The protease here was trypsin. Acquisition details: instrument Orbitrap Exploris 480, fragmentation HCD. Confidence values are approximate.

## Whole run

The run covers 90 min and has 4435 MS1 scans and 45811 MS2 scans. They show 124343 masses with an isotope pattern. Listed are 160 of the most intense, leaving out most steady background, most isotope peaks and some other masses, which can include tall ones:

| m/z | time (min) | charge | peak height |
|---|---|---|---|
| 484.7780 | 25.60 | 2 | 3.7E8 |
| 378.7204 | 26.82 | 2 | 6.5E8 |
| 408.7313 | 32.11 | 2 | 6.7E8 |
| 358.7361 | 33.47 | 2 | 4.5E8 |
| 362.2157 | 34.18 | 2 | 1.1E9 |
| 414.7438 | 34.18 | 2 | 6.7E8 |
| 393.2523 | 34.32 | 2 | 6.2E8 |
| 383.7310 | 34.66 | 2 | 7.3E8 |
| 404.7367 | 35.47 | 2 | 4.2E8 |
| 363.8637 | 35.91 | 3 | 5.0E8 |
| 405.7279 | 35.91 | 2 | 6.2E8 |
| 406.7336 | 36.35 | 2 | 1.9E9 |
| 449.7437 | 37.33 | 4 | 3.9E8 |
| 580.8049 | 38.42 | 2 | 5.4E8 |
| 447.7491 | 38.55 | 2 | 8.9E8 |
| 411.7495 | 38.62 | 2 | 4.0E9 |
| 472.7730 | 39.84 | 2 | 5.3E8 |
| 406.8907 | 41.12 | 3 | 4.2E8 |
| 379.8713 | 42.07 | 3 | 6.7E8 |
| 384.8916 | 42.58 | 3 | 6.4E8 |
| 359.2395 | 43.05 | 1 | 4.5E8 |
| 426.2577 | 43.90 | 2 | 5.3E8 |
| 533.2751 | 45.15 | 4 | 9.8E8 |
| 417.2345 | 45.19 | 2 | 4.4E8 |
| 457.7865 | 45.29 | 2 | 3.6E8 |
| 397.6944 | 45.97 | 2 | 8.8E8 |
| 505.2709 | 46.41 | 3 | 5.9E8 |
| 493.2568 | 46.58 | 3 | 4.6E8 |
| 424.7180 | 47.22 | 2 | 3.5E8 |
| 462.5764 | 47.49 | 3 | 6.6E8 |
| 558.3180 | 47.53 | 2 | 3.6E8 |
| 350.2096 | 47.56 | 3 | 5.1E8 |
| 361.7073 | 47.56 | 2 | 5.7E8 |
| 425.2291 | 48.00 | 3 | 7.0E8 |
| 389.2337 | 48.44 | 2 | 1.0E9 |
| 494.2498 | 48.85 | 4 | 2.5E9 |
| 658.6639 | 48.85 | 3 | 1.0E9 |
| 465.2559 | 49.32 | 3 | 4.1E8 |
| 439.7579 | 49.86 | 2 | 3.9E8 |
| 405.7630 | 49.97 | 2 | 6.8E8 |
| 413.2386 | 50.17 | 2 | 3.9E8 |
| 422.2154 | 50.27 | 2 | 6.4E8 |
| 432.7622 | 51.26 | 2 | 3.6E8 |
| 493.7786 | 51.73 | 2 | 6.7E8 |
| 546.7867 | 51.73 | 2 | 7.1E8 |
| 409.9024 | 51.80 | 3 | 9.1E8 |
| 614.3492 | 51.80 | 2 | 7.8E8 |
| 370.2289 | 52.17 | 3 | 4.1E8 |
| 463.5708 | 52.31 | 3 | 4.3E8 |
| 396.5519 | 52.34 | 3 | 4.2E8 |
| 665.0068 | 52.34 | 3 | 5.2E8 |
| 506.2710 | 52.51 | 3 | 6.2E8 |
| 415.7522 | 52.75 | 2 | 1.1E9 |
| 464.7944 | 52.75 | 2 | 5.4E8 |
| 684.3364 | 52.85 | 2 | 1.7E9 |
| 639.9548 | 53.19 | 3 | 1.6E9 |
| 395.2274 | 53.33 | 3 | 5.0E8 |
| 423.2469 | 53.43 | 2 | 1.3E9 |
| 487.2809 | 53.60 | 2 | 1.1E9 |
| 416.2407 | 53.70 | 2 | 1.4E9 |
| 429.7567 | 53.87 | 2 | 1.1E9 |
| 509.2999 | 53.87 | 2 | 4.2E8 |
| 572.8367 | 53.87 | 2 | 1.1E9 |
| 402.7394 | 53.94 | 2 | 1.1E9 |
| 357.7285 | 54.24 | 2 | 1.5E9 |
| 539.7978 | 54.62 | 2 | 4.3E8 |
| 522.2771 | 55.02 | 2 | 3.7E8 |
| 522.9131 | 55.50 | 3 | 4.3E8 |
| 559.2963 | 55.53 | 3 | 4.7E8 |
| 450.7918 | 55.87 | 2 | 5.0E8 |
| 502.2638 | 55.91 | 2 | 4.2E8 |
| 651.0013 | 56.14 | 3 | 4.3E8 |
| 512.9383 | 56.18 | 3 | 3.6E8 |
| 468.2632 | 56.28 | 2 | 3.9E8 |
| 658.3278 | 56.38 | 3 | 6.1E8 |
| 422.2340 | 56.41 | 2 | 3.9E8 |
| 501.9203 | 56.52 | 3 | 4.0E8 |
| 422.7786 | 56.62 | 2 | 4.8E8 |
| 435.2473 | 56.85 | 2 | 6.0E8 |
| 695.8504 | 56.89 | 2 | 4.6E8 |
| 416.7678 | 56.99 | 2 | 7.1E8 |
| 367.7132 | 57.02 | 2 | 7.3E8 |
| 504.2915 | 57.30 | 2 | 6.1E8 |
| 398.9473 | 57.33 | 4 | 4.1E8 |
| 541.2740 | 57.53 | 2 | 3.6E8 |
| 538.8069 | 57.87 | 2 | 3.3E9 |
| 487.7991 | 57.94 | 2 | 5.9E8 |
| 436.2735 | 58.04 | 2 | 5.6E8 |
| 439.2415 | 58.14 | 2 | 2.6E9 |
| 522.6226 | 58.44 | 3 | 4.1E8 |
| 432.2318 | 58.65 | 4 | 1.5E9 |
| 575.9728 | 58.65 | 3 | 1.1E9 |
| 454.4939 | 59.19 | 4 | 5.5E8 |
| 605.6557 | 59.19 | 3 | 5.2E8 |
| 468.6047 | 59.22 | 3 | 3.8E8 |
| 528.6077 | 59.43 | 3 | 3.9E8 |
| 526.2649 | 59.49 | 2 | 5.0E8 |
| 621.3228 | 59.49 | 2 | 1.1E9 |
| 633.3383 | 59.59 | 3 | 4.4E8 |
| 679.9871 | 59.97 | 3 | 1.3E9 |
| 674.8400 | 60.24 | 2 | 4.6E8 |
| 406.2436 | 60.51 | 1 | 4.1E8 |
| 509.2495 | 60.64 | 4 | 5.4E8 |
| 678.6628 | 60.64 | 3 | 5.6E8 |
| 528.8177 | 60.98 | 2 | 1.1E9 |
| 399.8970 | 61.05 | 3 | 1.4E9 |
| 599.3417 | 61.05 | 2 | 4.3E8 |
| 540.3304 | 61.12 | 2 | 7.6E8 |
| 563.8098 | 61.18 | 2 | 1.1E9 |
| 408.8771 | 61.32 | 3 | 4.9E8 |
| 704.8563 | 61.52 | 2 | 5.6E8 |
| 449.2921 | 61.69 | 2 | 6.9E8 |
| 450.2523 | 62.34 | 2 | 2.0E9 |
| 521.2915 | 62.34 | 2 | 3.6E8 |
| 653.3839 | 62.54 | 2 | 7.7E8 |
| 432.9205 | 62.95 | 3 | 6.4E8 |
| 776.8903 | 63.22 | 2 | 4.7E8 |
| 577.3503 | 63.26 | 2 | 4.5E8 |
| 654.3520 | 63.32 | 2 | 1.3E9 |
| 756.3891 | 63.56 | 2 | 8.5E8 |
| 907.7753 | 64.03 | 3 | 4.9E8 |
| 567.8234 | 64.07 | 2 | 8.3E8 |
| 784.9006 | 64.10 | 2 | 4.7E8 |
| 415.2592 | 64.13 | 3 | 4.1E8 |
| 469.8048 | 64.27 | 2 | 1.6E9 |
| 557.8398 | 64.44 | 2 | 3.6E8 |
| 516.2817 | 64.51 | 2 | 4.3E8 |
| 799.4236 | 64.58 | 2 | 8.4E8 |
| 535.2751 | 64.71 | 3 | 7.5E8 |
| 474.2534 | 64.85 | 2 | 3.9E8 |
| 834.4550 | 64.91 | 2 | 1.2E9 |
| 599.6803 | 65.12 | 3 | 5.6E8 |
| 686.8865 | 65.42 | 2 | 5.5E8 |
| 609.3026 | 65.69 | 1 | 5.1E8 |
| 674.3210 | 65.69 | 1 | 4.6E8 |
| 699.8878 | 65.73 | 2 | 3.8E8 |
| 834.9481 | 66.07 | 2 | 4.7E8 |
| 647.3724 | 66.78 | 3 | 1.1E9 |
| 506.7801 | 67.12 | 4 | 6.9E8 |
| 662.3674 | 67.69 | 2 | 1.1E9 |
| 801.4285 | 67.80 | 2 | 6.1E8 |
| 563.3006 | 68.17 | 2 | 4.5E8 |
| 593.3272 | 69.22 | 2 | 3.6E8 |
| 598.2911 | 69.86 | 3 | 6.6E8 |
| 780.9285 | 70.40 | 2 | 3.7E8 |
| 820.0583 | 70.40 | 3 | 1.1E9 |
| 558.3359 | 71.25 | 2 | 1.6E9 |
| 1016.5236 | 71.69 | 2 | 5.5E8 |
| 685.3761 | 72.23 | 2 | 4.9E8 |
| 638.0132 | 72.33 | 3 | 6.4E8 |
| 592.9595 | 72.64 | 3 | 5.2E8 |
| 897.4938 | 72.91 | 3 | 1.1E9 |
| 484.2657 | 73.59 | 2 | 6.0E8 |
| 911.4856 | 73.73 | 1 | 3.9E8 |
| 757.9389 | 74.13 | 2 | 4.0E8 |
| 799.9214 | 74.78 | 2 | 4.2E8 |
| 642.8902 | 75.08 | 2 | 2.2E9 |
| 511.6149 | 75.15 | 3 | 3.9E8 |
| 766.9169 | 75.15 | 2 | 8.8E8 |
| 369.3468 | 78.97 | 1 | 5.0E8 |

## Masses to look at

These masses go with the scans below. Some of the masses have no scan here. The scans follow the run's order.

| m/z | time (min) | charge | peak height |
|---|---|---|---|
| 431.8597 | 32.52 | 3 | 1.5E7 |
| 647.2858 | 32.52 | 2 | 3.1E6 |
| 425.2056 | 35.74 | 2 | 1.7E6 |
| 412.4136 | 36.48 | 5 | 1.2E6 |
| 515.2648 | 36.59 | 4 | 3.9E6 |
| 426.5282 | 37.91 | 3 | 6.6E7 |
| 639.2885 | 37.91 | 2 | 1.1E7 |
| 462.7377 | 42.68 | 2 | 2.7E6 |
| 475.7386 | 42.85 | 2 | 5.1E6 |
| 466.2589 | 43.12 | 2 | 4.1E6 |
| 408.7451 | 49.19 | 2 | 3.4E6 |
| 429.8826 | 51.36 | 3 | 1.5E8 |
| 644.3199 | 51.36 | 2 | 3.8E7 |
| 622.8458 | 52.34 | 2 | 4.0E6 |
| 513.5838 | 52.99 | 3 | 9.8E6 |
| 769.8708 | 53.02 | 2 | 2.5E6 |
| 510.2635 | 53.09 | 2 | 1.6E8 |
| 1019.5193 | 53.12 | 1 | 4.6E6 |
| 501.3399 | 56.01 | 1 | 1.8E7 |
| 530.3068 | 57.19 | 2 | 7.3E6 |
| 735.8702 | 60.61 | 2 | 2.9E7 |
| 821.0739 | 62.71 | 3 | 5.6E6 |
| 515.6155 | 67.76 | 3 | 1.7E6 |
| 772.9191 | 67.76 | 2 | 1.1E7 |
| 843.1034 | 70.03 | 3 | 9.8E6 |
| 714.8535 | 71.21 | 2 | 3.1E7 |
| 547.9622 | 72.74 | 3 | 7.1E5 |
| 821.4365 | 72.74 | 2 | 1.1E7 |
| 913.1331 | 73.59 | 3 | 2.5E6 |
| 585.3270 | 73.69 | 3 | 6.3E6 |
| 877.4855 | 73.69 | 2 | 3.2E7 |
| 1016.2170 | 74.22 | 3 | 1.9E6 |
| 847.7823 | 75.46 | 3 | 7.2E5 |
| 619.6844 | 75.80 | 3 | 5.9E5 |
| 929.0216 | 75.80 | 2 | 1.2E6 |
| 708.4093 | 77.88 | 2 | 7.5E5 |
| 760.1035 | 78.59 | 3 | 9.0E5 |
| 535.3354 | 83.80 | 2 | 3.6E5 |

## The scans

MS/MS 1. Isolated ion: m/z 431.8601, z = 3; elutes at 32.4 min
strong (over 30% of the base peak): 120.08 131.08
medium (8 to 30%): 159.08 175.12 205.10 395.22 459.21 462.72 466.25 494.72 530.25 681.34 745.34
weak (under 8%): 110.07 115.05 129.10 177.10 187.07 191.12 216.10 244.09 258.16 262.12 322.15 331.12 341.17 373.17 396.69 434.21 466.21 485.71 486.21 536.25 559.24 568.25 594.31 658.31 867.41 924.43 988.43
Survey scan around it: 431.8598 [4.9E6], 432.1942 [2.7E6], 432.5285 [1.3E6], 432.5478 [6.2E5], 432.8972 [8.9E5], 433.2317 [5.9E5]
Annotation: 175.12: y1, 322.15: y2, 459.21: y3, 530.25: y4, 658.31: y5, 745.34: y6, 373.17: y6^2+, 466.21: y8^2+, 988.43: y9, 494.72: y9^2+, 568.25: y10^2+, 159.08: b2, 258.16: y2-CH4SO, 395.22: y3-CH4SO, 466.25: y4-CH4SO, 594.31: y5-CH4SO, 681.34: y6-CH4SO, 341.17: y6-CH4SO^2+, 867.41: y8-CH4SO, 434.21: y8-CH4SO^2+, 924.43: y9-CH4SO, 462.72: y9-CH4SO^2+, 485.71: y9-H2O^2+, 486.21: y9-NH3^2+, 536.25: y10-CH4SO^2+, 559.24: y10-H2O^2+, 131.08: a2, 115.05: GG internal, 177.10: FG-CO internal, 187.07: GE internal, 205.10: FG internal, 216.10: SQ internal, 244.09: GGE internal, 262.12: FGG internal, 331.12: GGES internal, 110.07: imm(H), 120.08: imm(F)
Suggested sequence: SAFGGESQAHM(+15.99)R - 0.99

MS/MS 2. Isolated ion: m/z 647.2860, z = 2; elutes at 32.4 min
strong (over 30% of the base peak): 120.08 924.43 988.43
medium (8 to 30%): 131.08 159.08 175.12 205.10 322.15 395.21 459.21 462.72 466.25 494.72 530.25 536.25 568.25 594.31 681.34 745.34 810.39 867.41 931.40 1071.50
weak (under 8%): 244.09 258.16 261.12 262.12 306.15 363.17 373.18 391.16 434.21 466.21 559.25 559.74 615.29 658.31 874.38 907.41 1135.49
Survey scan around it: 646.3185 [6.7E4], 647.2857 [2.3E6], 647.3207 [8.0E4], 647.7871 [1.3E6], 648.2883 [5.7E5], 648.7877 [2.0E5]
The same neutral mass as scan 1, at another charge and at about the same time. The peaks in common include scan 1's y4, y5, y6, y6^2+, y8^2+, y9, y9^2+ and y10^2+.
Annotation: 175.12: y1, 322.15: y2, 459.21: y3, 530.25: y4, 658.31: y5, 745.34: y6, 373.18: y6^2+, 874.38: y7, 931.40: y8, 466.21: y8^2+, 988.43: y9, 494.72: y9^2+, 1135.49: y10, 568.25: y10^2+, 159.08: b2, 306.15: b3, 363.17: b4, 258.16: y2-CH4SO, 395.21: y3-CH4SO, 466.25: y4-CH4SO, 594.31: y5-CH4SO, 681.34: y6-CH4SO, 810.39: y7-CH4SO, 867.41: y8-CH4SO, 434.21: y8-CH4SO^2+, 924.43: y9-CH4SO, 462.72: y9-CH4SO^2+, 1071.50: y10-CH4SO, 536.25: y10-CH4SO^2+, 559.25: y10-H2O^2+, 559.74: y10-NH3^2+, 131.08: a2, 615.29: parent-CH4SO^2+, 205.10: FG internal, 244.09: GGE internal, 262.12: FGG internal, 391.16: FGGE internal, 120.08: imm(F)
Suggested sequence: SAFGGESQAHM(+15.99)R - 0.99

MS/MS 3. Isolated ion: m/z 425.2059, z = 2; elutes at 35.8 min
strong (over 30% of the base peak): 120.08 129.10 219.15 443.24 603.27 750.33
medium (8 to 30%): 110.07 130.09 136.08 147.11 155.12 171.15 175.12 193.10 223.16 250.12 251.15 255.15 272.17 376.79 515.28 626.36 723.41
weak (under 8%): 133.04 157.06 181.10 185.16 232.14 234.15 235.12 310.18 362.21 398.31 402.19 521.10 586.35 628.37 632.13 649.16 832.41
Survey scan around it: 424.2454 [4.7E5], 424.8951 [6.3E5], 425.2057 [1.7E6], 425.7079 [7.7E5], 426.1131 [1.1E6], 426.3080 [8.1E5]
Annotation: 175.12: y1, 272.17: y2, 443.24: y4, 603.27: y5, 750.33: y6, 255.15: y2-NH3, 219.15: a2, 120.08: imm(F), 133.04: imm(C(cam))
Suggested sequence: VFC(+57.02)GNPR - 0.99

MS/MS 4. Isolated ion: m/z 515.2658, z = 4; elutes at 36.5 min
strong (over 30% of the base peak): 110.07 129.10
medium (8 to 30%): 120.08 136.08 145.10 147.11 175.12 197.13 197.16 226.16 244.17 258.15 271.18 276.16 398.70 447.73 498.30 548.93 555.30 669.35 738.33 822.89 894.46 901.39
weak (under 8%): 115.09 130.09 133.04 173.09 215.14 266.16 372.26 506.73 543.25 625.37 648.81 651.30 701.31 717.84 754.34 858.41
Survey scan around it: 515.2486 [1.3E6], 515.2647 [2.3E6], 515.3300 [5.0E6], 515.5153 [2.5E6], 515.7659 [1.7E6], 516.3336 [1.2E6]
Annotation: 147.11: y1, 244.17: y2, 372.26: y3, 669.35: y5, 894.46: y7, 447.73: y7^2+, 648.81: y10^2+, 822.89: y13^2+, 548.93: y13^3+, 858.41: y14^2+, 625.37: b6, 129.10: y1-H2O, 130.09: y1-NH3, 226.16: y2-H2O, 651.30: PQC(+57.02)HK internal, 110.07: imm(H), 133.04: imm(C(cam))
Suggested sequence: KLTAPNHIEC(+57.02)PQC(+57.02)HKPK - 0.99

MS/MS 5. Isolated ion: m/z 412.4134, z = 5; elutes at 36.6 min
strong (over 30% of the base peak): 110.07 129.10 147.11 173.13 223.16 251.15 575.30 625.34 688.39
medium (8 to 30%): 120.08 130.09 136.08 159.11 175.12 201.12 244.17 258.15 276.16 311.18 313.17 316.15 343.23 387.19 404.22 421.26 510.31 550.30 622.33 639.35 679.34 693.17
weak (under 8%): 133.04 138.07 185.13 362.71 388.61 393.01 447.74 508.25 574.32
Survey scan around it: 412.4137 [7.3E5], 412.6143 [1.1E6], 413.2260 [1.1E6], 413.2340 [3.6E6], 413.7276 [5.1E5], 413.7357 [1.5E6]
The same neutral mass as scan 4, in a different charge state and at about the same time. Recurring here: that scan's y1, y2 and y7^2+.
Annotation: 147.11: y1, 244.17: y2, 447.74: y7^2+, 343.23: b3, 129.10: y1-H2O, 130.09: y1-NH3, 110.07: imm(H), 133.04: imm(C(cam))
Suggested sequence: KLTAPNHIEC(+57.02)PQC(+57.02)HKPK - 0.60

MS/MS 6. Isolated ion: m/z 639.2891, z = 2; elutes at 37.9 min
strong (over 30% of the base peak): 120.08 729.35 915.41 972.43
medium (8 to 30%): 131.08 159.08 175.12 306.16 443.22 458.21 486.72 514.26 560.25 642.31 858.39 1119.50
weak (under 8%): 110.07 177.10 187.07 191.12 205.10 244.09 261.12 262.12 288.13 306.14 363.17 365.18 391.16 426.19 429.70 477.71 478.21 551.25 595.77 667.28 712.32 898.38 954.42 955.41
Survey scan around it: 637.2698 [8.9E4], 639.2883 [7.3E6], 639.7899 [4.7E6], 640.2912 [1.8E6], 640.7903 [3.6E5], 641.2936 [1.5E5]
Relative to scan 2, the neutral mass is about 15.99 Da lighter. The peaks in common include that scan's b2, b3, b4 and y1. Shifted by that mass: that scan's y2 to 306.16, y3 to 443.22, y4 to 514.26, y5 to 642.31, y6 to 729.35.
Annotation: 175.12: y1, 306.16: y2, 443.22: y3, 514.26: y4, 642.31: y5, 729.35: y6, 365.18: y6^2+, 858.39: y7, 429.70: y7^2+, 915.41: y8, 458.21: y8^2+, 1119.50: y10, 560.25: y10^2+, 595.77: y11^2+, 159.08: b2, 306.14: b3, 363.17: b4, 426.19: y3-NH3, 712.32: y6-NH3, 898.38: y8-NH3, 551.25: y10-H2O^2+, 288.13: b3-H2O, 131.08: a2, 177.10: FG-CO internal, 187.07: GE internal, 205.10: FG internal, 244.09: GGE internal, 262.12: FGG internal, 391.16: FGGE internal, 110.07: imm(H), 120.08: imm(F)
Suggested sequence: SAFGGESQAHMR - 0.99

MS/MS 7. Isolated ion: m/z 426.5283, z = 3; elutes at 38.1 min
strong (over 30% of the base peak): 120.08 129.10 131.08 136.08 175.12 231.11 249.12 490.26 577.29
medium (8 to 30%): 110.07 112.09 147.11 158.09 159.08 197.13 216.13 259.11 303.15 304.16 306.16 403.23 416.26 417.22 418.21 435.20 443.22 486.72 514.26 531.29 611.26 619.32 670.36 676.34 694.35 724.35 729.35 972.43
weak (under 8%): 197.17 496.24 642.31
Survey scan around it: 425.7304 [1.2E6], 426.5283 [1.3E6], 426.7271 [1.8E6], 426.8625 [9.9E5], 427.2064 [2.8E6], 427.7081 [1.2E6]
Same neutral mass as scan 6, at another charge and at about the same time. Recurring here: that scan's b2, y1, y2, y3, y4, y5 and y6.
Annotation: 175.12: y1, 306.16: y2, 443.22: y3, 514.26: y4, 642.31: y5, 729.35: y6, 159.08: b2, 158.09: y1-NH3, 131.08: a2, 110.07: imm(H), 112.09: imm(R-NH3), 120.08: imm(F)
Suggested sequence: SAFGGESQAHMR - 0.99

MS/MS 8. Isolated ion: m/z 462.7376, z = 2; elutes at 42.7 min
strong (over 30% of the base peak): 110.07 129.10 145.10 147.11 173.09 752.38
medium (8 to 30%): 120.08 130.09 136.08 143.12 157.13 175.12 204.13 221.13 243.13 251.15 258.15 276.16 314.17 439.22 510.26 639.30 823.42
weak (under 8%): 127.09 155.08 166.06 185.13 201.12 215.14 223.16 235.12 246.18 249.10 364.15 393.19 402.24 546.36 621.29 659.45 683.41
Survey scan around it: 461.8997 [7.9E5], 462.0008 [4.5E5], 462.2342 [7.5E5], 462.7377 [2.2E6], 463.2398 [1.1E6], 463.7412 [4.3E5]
Annotation: 147.11: y1, 276.16: y2, 439.22: y3, 510.26: y4, 639.30: y5, 752.38: y6, 823.42: y7, 173.09: b2, 129.10: y1-H2O, 130.09: y1-NH3, 258.15: y2-H2O, 621.29: y5-H2O, 155.08: b2-H2O, 145.10: a2, 157.13: AL-CO internal, 185.13: AL internal, 215.14: LE-CO internal, 243.13: LE internal, 314.17: ALE internal, 364.15: EAY internal, 136.08: imm(Y)
Suggested sequence: TALEAYEK - 0.99

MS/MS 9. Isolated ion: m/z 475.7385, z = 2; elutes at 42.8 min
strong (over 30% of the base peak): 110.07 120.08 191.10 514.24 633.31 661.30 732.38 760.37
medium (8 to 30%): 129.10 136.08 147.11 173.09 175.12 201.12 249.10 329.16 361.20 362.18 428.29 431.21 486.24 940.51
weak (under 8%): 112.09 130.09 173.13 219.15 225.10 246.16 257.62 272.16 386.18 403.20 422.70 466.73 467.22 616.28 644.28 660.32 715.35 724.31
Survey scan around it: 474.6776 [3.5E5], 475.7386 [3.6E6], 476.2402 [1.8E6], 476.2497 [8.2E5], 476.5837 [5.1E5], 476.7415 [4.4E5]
Annotation: 191.10: y2, 329.16: b3, 386.18: b4, 514.24: b5, 257.62: b5^2+, 661.30: b6, 760.37: b7, 431.21: b8^2+, 173.09: y2-H2O, 272.16: y3-H2O, 644.28: b6-NH3, 422.70: b8-NH3^2+, 486.24: a5, 633.31: a6, 732.38: a7, 466.73: parent-H2O^2+, 467.22: parent-NH3^2+, 173.13: VT-CO internal, 201.12: VT internal, 112.09: imm(R-NH3), 120.08: imm(F)
Suggested sequence: RGDGQFVTA - 0.99

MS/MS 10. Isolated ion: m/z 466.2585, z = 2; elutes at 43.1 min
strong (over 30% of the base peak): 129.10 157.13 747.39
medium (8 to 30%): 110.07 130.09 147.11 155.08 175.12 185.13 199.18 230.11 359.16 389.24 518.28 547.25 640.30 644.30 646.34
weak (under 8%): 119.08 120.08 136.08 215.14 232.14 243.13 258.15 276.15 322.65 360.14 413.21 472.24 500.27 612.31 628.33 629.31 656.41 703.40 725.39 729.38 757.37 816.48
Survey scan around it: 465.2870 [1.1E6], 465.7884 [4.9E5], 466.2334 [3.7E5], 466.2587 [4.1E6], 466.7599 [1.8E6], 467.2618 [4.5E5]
Annotation: 147.11: y1, 276.15: y2, 389.24: y3, 518.28: y4, 646.34: y5, 747.39: y6, 185.13: b2, 129.10: y1-H2O, 130.09: y1-NH3, 258.15: y2-H2O, 500.27: y4-H2O, 628.33: y5-H2O, 629.31: y5-NH3, 729.38: y6-H2O, 157.13: a2, 215.14: IT internal, 230.11: TQ internal, 243.13: EL internal, 359.16: TQE internal, 472.24: ITQE internal
Suggested sequence: AITQELEK - 0.99

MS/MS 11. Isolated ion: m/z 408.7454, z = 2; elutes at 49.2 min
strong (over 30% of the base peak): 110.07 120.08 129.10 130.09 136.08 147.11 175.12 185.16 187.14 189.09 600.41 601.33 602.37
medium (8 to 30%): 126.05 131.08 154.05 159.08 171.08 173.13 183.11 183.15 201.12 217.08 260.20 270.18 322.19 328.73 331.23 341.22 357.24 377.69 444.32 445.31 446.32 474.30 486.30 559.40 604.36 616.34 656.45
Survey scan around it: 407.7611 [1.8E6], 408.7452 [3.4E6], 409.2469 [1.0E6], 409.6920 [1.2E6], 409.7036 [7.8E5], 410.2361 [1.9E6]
Annotation: 147.11: y1, 260.20: y2, 331.23: y3, 444.32: y4, 600.41: y6, 217.08: b2, 129.10: y1-H2O, 130.09: y1-NH3, 189.09: a2, 270.18: GVI internal, 341.22: GVIA internal
Suggested sequence: SEGVIALK - 0.98

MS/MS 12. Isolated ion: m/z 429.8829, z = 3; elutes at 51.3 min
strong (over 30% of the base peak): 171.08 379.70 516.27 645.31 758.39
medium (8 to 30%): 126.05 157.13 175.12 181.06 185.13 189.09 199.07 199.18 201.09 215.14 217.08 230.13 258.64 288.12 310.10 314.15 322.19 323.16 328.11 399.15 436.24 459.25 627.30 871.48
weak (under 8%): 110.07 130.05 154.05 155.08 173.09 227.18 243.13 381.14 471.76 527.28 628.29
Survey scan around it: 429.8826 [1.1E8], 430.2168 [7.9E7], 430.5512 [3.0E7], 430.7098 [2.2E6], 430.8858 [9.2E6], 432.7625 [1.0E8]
Annotation: 175.12: y1, 322.19: y2, 459.25: y3, 230.13: y3^2+, 516.27: y4, 258.64: y4^2+, 645.31: y5, 323.16: y5^2+, 758.39: y6, 379.70: y6^2+, 871.48: y7, 436.24: y7^2+, 471.76: y8^2+, 217.08: b2, 627.30: y5-H2O, 628.29: y5-NH3, 314.15: y5-H2O^2+, 527.28: y9-H2O^2+, 199.07: b2-H2O, 328.11: b3-H2O, 399.15: b4-H2O, 189.09: a2, 157.13: AL-CO internal, 173.09: EA-CO internal, 185.13: AL internal, 199.18: LL-CO internal, 201.09: EA internal, 215.14: LE-CO internal, 227.18: LL internal, 243.13: LE internal, 288.12: SEA internal, 110.07: imm(H)
Suggested sequence: ESEALLEGHFR - 0.99

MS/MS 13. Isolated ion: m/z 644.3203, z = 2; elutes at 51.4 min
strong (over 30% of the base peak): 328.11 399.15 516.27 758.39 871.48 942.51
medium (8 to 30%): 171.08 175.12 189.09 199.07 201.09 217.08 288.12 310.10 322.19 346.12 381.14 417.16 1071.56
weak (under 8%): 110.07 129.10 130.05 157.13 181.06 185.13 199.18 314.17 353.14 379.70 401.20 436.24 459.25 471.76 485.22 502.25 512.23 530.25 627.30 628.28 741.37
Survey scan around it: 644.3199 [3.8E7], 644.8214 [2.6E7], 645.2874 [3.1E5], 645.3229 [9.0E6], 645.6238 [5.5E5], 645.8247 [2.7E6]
Same neutral mass as scan 12, in a different charge state and at about the same time. Recurring here: that scan's y2, y3, y4, y6, y6^2+, y7, y7^2+ and y8^2+.
Annotation: 175.12: y1, 322.19: y2, 459.25: y3, 516.27: y4, 758.39: y6, 379.70: y6^2+, 871.48: y7, 436.24: y7^2+, 942.51: y8, 471.76: y8^2+, 1071.56: y9, 217.08: b2, 346.12: b3, 417.16: b4, 530.25: b5, 627.30: y5-H2O, 628.28: y5-NH3, 741.37: y6-NH3, 199.07: b2-H2O, 328.11: b3-H2O, 399.15: b4-H2O, 512.23: b5-H2O, 189.09: a2, 502.25: a5, 157.13: AL-CO internal, 185.13: AL internal, 201.09: EA internal, 288.12: SEA internal, 314.17: EAL internal, 401.20: SEAL internal, 110.07: imm(H)
Suggested sequence: ESEALLEGHFR - 0.99

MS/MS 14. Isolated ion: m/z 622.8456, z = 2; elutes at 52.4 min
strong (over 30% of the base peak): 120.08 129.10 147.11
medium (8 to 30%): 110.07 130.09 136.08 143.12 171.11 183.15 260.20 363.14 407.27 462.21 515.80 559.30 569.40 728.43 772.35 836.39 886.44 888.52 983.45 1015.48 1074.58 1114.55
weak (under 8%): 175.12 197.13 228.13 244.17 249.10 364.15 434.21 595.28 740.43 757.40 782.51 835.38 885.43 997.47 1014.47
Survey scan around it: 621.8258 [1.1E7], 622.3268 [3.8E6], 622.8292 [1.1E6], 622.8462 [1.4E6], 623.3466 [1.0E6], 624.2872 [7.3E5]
Annotation: 147.11: y1, 260.20: y2, 888.52: y10, 1074.58: y12, 171.11: b2, 228.13: b3, 129.10: y1-H2O, 130.09: y1-NH3, 143.12: a2
Suggested sequence: AVGEGGTAALSAIK - 0.90
Looks chimeric with: KVEEAYDFIK, 2+, precursor 621.32. Ions: 407.27: y3, 835.38: b7, 885.43: y7, 1014.47: y8

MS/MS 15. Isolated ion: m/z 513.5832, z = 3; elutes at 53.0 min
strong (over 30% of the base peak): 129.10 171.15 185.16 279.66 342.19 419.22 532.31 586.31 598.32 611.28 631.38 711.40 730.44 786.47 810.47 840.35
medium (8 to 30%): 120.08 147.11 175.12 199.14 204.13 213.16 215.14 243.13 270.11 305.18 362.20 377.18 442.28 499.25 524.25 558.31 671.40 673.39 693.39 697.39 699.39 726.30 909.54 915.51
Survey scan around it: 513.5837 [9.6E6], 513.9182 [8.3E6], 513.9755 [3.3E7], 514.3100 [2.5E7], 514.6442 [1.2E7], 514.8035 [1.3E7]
Annotation: 175.12: y1, 377.18: y3, 524.25: y4, 611.28: y5, 726.30: y6, 840.35: y7, 342.19: b3, 586.31: b5, 699.39: b6, 499.25: b9-H2O^2+, 558.31: a5, 671.40: a6, 120.08: imm(F)
Suggested sequence: ARNPFINDSFSDR - 0.99
Looks chimeric with: LVKPGDTVVVIGGTGK, 3+, precursor 513.97. Ions: 147.11: y1, 204.13: y2, 213.16: b2, 305.18: y3, 362.20: y4, 419.22: y5, 532.31: y6, 631.38: y7, 711.40: b7, 730.44: y8, 810.47: b8, 909.54: b9

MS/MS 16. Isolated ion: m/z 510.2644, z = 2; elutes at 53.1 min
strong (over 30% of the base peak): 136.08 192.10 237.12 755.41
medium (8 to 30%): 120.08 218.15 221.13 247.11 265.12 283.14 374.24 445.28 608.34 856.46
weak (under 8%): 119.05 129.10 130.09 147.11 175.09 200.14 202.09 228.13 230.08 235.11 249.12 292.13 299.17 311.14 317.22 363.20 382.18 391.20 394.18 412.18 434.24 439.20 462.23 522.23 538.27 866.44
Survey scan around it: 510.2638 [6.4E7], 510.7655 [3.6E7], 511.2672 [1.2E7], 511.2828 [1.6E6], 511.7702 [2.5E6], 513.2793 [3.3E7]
Annotation: 147.11: y1, 218.15: y2, 317.22: y3, 374.24: y4, 445.28: y5, 608.34: y6, 755.41: y7, 856.46: y8, 265.12: b2, 412.18: b3, 129.10: y1-H2O, 130.09: y1-NH3, 200.14: y2-H2O, 247.11: b2-H2O, 394.18: b3-H2O, 237.12: a2, 221.13: TF-CO internal, 228.13: AGV internal, 235.11: YA internal, 249.12: TF internal, 283.14: FY-CO internal, 292.13: YAG internal, 299.17: AGVA internal, 311.14: FY internal, 382.18: FYA internal, 391.20: YAGV internal, 439.20: FYAG internal, 120.08: imm(F), 136.08: imm(Y)
Suggested sequence: YTFYAGVAK - 0.99

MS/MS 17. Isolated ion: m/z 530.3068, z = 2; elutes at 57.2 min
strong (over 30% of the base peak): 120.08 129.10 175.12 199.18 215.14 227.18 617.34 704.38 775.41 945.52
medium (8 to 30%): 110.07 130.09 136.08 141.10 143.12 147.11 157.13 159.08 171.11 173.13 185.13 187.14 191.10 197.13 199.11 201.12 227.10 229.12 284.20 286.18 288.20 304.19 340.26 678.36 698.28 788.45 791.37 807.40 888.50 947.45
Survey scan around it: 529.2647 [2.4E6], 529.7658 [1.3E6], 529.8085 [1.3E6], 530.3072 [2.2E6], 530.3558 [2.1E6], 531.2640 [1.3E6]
Annotation: 175.12: y1, 288.20: y2, 617.34: y5, 704.38: y6, 775.41: y7, 888.50: y8, 945.52: y9, 171.11: b2, 284.20: b3, 143.12: a2
Suggested sequence: IGLASPTMIR as its M+1 isotope - 0.90

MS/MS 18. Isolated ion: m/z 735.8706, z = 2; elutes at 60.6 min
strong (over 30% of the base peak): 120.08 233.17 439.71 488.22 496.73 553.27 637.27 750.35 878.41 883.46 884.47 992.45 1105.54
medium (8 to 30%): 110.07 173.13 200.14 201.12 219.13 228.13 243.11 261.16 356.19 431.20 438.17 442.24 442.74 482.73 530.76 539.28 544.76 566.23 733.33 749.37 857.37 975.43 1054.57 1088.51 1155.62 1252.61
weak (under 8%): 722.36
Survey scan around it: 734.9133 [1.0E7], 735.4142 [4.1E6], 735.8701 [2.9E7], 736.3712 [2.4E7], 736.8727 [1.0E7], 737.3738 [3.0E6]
Annotation: 219.13: y2, 438.17: b4, 566.23: b5, 637.27: b6, 750.35: b7, 878.41: b8, 439.71: b8^2+, 992.45: b9, 496.73: b9^2+, 1105.54: b10, 553.27: b10^2+, 1252.61: b11, 201.12: y2-H2O, 733.33: b7-NH3, 431.20: b8-NH3^2+, 975.43: b9-NH3, 488.22: b9-NH3^2+, 1088.51: b10-NH3, 544.76: b10-NH3^2+, 722.36: a7, 200.14: NI-CO internal, 228.13: NI internal, 233.17: IF-CO internal, 243.11: QN internal, 261.16: IF internal, 356.19: IQN internal, 110.07: imm(H), 120.08: imm(F)
Suggested sequence: NEGHQAIQNIFIS - 0.99

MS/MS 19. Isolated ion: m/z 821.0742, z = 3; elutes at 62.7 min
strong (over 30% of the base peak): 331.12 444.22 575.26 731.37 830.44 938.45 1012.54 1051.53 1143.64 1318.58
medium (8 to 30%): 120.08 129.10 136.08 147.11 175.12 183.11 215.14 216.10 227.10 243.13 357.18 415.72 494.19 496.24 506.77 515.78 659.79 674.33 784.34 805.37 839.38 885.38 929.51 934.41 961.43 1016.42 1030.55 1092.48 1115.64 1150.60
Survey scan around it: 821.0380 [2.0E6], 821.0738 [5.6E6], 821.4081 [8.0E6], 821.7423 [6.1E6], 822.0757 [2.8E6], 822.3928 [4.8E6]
Annotation: 175.12: y1, 444.22: y4, 575.26: y5, 805.37: y7, 934.41: y8, 1092.48: y10, 1318.58: y12, 659.79: y12^2+, 731.37: b7, 830.44: b8, 415.72: b8^2+, 929.51: b9, 1030.55: b10, 515.78: b10^2+, 1143.64: b11, 357.18: b7-H2O^2+, 1012.54: b10-H2O, 506.77: b10-H2O^2+, 1115.64: a11, 215.14: TL internal, 227.10: PE internal
Suggested sequence: RTTDVTGVVTLPEGTEMVMPGDR - 0.99

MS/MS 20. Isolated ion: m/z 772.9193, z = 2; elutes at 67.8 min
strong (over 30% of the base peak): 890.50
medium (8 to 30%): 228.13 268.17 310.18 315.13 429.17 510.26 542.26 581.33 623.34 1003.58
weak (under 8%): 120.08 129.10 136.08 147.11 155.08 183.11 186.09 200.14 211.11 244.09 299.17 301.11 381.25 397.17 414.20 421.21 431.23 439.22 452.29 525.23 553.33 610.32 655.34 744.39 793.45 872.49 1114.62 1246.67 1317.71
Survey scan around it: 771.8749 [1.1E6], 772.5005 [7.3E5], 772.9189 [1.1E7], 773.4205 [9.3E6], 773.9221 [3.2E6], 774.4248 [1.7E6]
Annotation: 147.11: y1, 310.18: y2, 439.22: y3, 510.26: y4, 623.34: y5, 793.45: y7, 890.50: y8, 1003.58: y9, 1246.67: y11, 1317.71: y12, 228.13: b2, 299.17: b3, 414.20: b4, 542.26: b5, 655.34: b6, 129.10: y1-H2O, 421.21: y3-H2O, 872.49: y8-H2O, 1114.62: y10-NH3, 211.11: b2-NH3, 397.17: b4-NH3, 525.23: b5-NH3, 200.14: a2, 155.08: PG internal, 186.09: NA internal, 244.09: DQ internal, 268.17: IPG internal, 301.11: NAD internal, 315.13: ADQ internal, 381.25: IPGI internal, 429.17: NADQ internal, 452.29: PGILA internal, 581.33: PGILAE internal, 136.08: imm(Y)
Suggested sequence: LNADQIPGILAEYK - 0.99

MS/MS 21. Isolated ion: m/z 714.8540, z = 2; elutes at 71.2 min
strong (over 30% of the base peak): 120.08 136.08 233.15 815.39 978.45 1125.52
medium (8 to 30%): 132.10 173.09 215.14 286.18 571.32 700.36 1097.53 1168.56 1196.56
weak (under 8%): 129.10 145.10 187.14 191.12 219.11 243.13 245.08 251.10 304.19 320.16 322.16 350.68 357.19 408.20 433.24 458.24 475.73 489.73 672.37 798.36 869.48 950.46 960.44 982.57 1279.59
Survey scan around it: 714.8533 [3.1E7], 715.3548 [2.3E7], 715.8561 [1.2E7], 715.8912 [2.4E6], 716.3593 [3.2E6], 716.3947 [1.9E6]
Annotation: 132.10: y1, 233.15: y2, 304.19: y3, 357.19: b3, 458.24: b4, 571.32: b5, 700.36: b6, 350.68: b6^2+, 815.39: b7, 408.20: b7^2+, 978.45: b8, 489.73: b8^2+, 1125.52: b9, 1196.56: b10, 215.14: y2-H2O, 286.18: y3-H2O, 433.24: y4-H2O, 798.36: b7-NH3, 960.44: b8-H2O, 1279.59: b11-H2O, 672.37: a6, 950.46: a8, 1097.53: a9, 1168.56: a10, 145.10: AT-CO internal, 173.09: AT internal, 191.12: FA-CO internal, 219.11: FA internal, 243.13: LE internal, 245.08: ED internal, 320.16: FAT internal, 120.08: imm(F), 136.08: imm(Y)
Suggested sequence: RAETLEDYFATL - 0.50; RAETIEDYFATL - 0.50

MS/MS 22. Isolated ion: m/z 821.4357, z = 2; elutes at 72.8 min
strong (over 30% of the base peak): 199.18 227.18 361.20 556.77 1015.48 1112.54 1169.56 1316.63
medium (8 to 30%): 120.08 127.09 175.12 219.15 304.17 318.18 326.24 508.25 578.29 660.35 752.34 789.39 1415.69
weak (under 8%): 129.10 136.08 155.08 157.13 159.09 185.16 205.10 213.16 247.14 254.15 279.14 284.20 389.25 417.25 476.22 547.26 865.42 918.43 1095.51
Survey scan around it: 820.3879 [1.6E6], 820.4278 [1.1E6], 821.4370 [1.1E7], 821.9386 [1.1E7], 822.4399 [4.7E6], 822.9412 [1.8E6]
Annotation: 175.12: y1, 361.20: y2, 476.22: y3, 547.26: y4, 660.35: y5, 789.39: y6, 918.43: y7, 1015.48: y8, 508.25: y8^2+, 1112.54: y9, 556.77: y9^2+, 1169.56: y10, 1316.63: y11, 1415.69: y12, 227.18: b2, 326.24: b3, 1095.51: y9-NH3, 199.18: a2, 127.09: GP-CO internal, 155.08: GP internal, 185.16: IV-CO internal, 205.10: FG internal, 213.16: IV internal, 219.15: VF-CO internal, 247.14: VF internal, 304.17: VFG internal, 417.25: IVFG internal, 120.08: imm(F), 159.09: imm(W)
Suggested sequence: IIVFGPPEELADWR - 0.99

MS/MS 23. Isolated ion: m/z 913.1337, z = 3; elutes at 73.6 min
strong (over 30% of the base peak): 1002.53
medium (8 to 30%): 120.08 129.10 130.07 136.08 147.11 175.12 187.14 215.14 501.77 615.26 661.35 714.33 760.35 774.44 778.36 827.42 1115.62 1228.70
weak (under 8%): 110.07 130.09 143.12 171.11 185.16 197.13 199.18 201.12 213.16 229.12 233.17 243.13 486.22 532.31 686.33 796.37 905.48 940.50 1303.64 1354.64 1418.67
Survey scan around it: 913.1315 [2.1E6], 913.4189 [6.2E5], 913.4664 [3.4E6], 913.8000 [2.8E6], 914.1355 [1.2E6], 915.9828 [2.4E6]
Annotation: 147.11: y1, 532.31: y5, 661.35: y6, 774.44: y7, 905.48: y8, 1002.53: y9, 501.77: y9^2+, 1115.62: y10, 1228.70: y11, 215.14: b2, 796.37: b7, 129.10: y1-H2O, 130.09: y1-NH3, 197.13: b2-H2O, 778.36: b7-H2O, 187.14: a2, 143.12: GL-CO internal, 171.11: GL internal, 185.16: VI-CO internal, 201.12: EV-CO internal, 213.16: VI internal, 229.12: EV internal, 243.13: LE internal, 486.22: PGTTE internal, 615.26: PGTTEE internal, 136.08: imm(Y)
Suggested sequence: TLESTTYPGTTEEVILPMLEQSGLK - 0.90

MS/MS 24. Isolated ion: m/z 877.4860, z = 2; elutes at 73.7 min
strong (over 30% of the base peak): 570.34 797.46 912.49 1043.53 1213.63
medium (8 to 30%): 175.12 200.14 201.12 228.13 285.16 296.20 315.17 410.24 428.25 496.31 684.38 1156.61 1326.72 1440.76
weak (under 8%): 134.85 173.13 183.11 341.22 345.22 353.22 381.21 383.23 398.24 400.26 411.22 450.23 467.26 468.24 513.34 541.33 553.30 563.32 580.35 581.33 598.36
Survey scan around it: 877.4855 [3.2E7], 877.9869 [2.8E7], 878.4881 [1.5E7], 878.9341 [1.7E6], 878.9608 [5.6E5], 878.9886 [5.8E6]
Annotation: 175.12: y1, 345.22: y3, 570.34: y5, 684.38: y6, 797.46: y7, 912.49: y8, 1043.53: y9, 1156.61: y10, 1213.63: y11, 1326.72: y12, 1440.76: y13, 201.12: b2, 428.25: b4, 541.33: b5, 598.36: b6, 553.30: y5-NH3, 183.11: b2-H2O, 296.20: b3-H2O, 410.24: b4-H2O, 411.22: b4-NH3, 580.35: b6-H2O, 581.33: b6-NH3, 173.13: a2, 400.26: a4, 513.34: a5, 200.14: LN-CO internal, 228.13: LN internal, 285.16: NLG internal, 315.17: SLN internal, 341.22: LNL internal, 398.24: LNLG internal
Suggested sequence: LSLNLGIMDLNPQGLR - 0.99

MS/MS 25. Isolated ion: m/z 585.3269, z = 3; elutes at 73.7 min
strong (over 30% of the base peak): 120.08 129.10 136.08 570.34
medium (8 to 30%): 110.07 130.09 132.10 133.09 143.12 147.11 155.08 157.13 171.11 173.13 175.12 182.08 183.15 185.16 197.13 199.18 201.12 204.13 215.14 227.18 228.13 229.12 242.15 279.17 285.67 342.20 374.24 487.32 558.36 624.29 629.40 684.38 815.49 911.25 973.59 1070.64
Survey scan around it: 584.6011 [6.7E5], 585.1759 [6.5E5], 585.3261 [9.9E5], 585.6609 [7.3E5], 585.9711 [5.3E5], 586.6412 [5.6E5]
The same neutral mass as scan 24, at another charge and at about the same time. Shared peaks include scan 24's b2, y1, y5 and y6.
Annotation: 175.12: y1, 570.34: y5, 285.67: y5^2+, 684.38: y6, 201.12: b2, 173.13: a2
Suggested sequence: LSLNLGIMDLNPQGLR - 0.90

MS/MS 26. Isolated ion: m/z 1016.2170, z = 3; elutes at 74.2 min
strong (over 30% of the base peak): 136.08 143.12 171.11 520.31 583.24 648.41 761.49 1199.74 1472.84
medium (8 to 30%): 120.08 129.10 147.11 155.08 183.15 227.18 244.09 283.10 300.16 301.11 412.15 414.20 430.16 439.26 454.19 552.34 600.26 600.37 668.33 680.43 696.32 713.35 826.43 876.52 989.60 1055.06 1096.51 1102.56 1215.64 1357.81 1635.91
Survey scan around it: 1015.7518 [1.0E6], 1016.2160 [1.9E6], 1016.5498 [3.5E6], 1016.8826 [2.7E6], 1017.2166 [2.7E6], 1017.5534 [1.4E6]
Annotation: 147.11: y1, 520.31: y4, 648.41: y5, 761.49: y6, 876.52: y7, 989.60: y8, 1199.74: y10, 600.37: y10^2+, 1357.81: y12, 171.11: b2, 300.16: b3, 600.26: b6, 713.35: b7, 826.43: b8, 129.10: y1-H2O, 454.19: b5-NH3, 583.24: b6-NH3, 696.32: b7-NH3, 143.12: a2, 227.18: IL internal, 244.09: NE internal, 283.10: EGN-H2O internal, 301.11: EGN internal, 414.20: IEGN internal, 430.16: EGNE internal, 439.26: PLLD internal, 552.34: PLLDI internal, 680.43: PLLDIK internal, 136.08: imm(Y)
Suggested sequence: GIEGNEILISSIDAYNGTPLLDIKPYIK - 0.90

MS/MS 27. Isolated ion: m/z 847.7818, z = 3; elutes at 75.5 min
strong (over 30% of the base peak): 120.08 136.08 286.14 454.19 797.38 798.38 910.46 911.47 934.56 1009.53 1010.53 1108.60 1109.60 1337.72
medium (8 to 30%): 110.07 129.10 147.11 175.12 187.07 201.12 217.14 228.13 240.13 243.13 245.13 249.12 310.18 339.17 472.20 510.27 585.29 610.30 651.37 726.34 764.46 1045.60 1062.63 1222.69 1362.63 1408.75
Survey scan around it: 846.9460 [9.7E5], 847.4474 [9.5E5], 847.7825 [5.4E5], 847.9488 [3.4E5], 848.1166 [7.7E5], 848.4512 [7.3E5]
Annotation: 147.11: y1, 310.18: y2, 651.37: y5, 764.46: y6, 934.56: y8, 1062.63: y9, 245.13: b2, 610.30: b5, 129.10: y1-H2O, 1045.60: y9-NH3, 1362.63: b12-H2O, 217.14: a2, 110.07: imm(H), 136.08: imm(Y)
Suggested sequence: MIDLHPLQDESTVQGILEVIYK - 0.90
Looks chimeric with: EGVADIVVIATDSFTR, 2+, precursor 846.94. Ions: 175.12: y1, 187.07: b2, 286.14: b3, 472.20: b5, 510.27: y4, 585.29: b6, 726.34: y6, 797.38: y7, 910.46: y8, 1009.53: y9, 1108.60: y10

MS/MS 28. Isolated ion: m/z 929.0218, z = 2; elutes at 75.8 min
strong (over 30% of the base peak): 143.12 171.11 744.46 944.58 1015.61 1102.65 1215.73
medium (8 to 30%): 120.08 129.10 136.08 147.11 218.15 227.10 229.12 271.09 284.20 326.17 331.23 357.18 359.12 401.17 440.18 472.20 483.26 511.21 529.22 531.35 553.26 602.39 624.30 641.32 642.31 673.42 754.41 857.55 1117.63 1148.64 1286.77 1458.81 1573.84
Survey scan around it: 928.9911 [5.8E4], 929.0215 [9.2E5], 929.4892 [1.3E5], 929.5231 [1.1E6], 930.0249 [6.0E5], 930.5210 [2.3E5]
Annotation: 147.11: y1, 218.15: y2, 331.23: y3, 531.35: y5, 602.39: y6, 673.42: y7, 744.46: y8, 857.55: y9, 944.58: y10, 1015.61: y11, 1102.65: y12, 1215.73: y13, 1286.77: y14, 1458.81: y16, 1573.84: y17, 171.11: b2, 284.20: b3, 642.31: b7, 129.10: y1-H2O, 553.26: b6-H2O, 624.30: b7-H2O, 143.12: a2, 229.12: ID internal, 357.18: GDAL internal, 359.12: DGDA internal, 401.17: IDGD internal
Suggested sequence: GIIDGDALSASIAAASILAK - 0.99

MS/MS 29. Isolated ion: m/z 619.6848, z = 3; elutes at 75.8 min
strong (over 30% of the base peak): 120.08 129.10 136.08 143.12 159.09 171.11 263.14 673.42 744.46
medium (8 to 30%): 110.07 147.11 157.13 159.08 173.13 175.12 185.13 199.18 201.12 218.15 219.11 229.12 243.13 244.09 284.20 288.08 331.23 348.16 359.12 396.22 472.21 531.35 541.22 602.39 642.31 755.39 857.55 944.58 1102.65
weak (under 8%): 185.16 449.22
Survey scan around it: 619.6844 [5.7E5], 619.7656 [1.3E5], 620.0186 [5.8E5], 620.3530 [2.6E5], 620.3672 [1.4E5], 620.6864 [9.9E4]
The same neutral mass as scan 28, in a different charge state and at about the same time. Shared peaks include that scan's y3, y5, y6, y7, y8, y9, y10 and y12.
Annotation: 147.11: y1, 218.15: y2, 331.23: y3, 531.35: y5, 602.39: y6, 673.42: y7, 744.46: y8, 857.55: y9, 944.58: y10, 1102.65: y12, 171.11: b2, 284.20: b3, 642.31: b7, 755.39: b8, 129.10: y1-H2O, 201.12: y2-NH3, 143.12: a2, 157.13: AL-CO internal, 159.08: SA internal, 185.13: AL internal, 229.12: ID internal, 244.09: GDA internal, 288.08: DGD internal, 359.12: DGDA internal
Suggested sequence: GIIDGDALSASIAAASILAK - 0.99

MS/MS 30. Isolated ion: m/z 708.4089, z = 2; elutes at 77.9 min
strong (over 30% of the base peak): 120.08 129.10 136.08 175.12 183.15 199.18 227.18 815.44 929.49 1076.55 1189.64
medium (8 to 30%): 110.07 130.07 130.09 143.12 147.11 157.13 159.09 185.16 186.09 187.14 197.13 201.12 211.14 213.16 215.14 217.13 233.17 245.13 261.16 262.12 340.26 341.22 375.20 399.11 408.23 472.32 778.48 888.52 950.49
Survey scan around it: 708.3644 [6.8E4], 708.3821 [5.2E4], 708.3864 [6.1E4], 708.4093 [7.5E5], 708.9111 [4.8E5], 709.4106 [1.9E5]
Annotation: 175.12: y1, 472.32: y4, 815.44: y7, 408.23: y7^2+, 929.49: y8, 1076.55: y9, 1189.64: y10, 227.18: b2, 340.26: b3, 199.18: a2, 233.17: LF-CO internal, 261.16: LF internal, 262.12: FN internal, 375.20: LFN internal, 120.08: imm(F)
Suggested sequence: LILFNPMDILAR - 0.99

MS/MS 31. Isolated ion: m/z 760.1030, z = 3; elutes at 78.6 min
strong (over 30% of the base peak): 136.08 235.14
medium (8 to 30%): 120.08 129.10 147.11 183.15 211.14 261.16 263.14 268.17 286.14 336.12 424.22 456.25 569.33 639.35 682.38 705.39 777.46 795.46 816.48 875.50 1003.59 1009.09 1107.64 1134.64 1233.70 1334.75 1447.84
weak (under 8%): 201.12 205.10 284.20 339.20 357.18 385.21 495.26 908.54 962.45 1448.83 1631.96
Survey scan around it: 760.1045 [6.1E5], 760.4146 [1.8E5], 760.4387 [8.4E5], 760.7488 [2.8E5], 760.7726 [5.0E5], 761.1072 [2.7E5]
Annotation: 147.11: y1, 261.16: y2, 424.22: y3, 495.26: y4, 705.39: y6, 875.50: y8, 1003.59: y9, 1134.64: y10, 1233.70: y11, 1334.75: y12, 1447.84: y13, 1631.96: y15, 816.48: y15^2+, 263.14: b2, 129.10: y1-H2O, 235.14: a2, 183.15: LP-CO internal, 201.12: TV internal, 211.14: LP internal, 268.17: GLP internal, 284.20: LVA internal, 286.14: GDL internal, 336.12: YGD internal, 385.21: GDLV internal, 136.08: imm(Y)
Suggested sequence: VYGDLVALLTVMKGLPLAYNK - 0.99

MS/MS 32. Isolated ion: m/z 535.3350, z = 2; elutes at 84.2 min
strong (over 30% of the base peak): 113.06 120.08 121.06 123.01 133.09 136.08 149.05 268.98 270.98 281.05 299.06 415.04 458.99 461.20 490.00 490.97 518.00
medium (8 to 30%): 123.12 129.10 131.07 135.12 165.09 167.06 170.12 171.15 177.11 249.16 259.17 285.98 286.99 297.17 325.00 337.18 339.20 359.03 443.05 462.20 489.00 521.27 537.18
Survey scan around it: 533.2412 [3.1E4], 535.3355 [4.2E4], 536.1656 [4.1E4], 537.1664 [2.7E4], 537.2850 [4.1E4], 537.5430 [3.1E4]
Annotation: no assignments
Suggested sequence: not identified

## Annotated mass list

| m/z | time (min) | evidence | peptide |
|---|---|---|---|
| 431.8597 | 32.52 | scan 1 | SAFGGESQAHM(+15.99)R |
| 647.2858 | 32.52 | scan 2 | SAFGGESQAHM(+15.99)R |
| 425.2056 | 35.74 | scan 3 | VFC(+57.02)GNPR |
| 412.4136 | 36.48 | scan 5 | KLTAPNHIEC(+57.02)PQC(+57.02)HKPK (uncertain) |
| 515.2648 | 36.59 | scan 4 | KLTAPNHIEC(+57.02)PQC(+57.02)HKPK |
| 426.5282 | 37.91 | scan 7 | SAFGGESQAHMR |
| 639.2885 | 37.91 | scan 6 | SAFGGESQAHMR |
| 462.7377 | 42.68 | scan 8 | TALEAYEK |
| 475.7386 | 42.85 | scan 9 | RGDGQFVTA |
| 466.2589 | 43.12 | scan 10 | AITQELEK |
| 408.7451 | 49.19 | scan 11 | SEGVIALK |
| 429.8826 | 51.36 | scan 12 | ESEALLEGHFR |
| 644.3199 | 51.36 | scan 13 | ESEALLEGHFR |
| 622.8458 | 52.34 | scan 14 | AVGEGGTAALSAIK |
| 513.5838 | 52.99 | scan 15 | ARNPFINDSFSDR |
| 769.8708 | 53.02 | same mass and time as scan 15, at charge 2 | ARNPFINDSFSDR |
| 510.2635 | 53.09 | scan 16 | YTFYAGVAK |
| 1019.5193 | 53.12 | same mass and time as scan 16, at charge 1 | YTFYAGVAK |
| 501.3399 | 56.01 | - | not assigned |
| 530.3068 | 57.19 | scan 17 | IGLASPTMIR as its M+1 isotope |
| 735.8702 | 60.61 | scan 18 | NEGHQAIQNIFIS |
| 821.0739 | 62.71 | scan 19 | RTTDVTGVVTLPEGTEMVMPGDR |
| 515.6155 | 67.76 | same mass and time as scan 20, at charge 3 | LNADQIPGILAEYK |
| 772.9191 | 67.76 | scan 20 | LNADQIPGILAEYK |
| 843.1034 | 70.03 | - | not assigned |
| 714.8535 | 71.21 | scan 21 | RAETLEDYFATL (I or L uncertain) |
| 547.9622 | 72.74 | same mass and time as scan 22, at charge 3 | IIVFGPPEELADWR |
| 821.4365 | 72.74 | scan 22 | IIVFGPPEELADWR |
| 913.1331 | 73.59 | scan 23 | TLESTTYPGTTEEVILPMLEQSGLK |
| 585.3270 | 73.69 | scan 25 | LSLNLGIMDLNPQGLR |
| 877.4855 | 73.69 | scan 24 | LSLNLGIMDLNPQGLR |
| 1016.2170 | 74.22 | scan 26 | GIEGNEILISSIDAYNGTPLLDIKPYIK |
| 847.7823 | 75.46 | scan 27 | MIDLHPLQDESTVQGILEVIYK |
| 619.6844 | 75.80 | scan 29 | GIIDGDALSASIAAASILAK |
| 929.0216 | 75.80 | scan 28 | GIIDGDALSASIAAASILAK |
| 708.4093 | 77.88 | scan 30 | LILFNPMDILAR |
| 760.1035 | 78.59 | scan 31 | VYGDLVALLTVMKGLPLAYNK |
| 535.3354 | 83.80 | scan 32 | not assigned |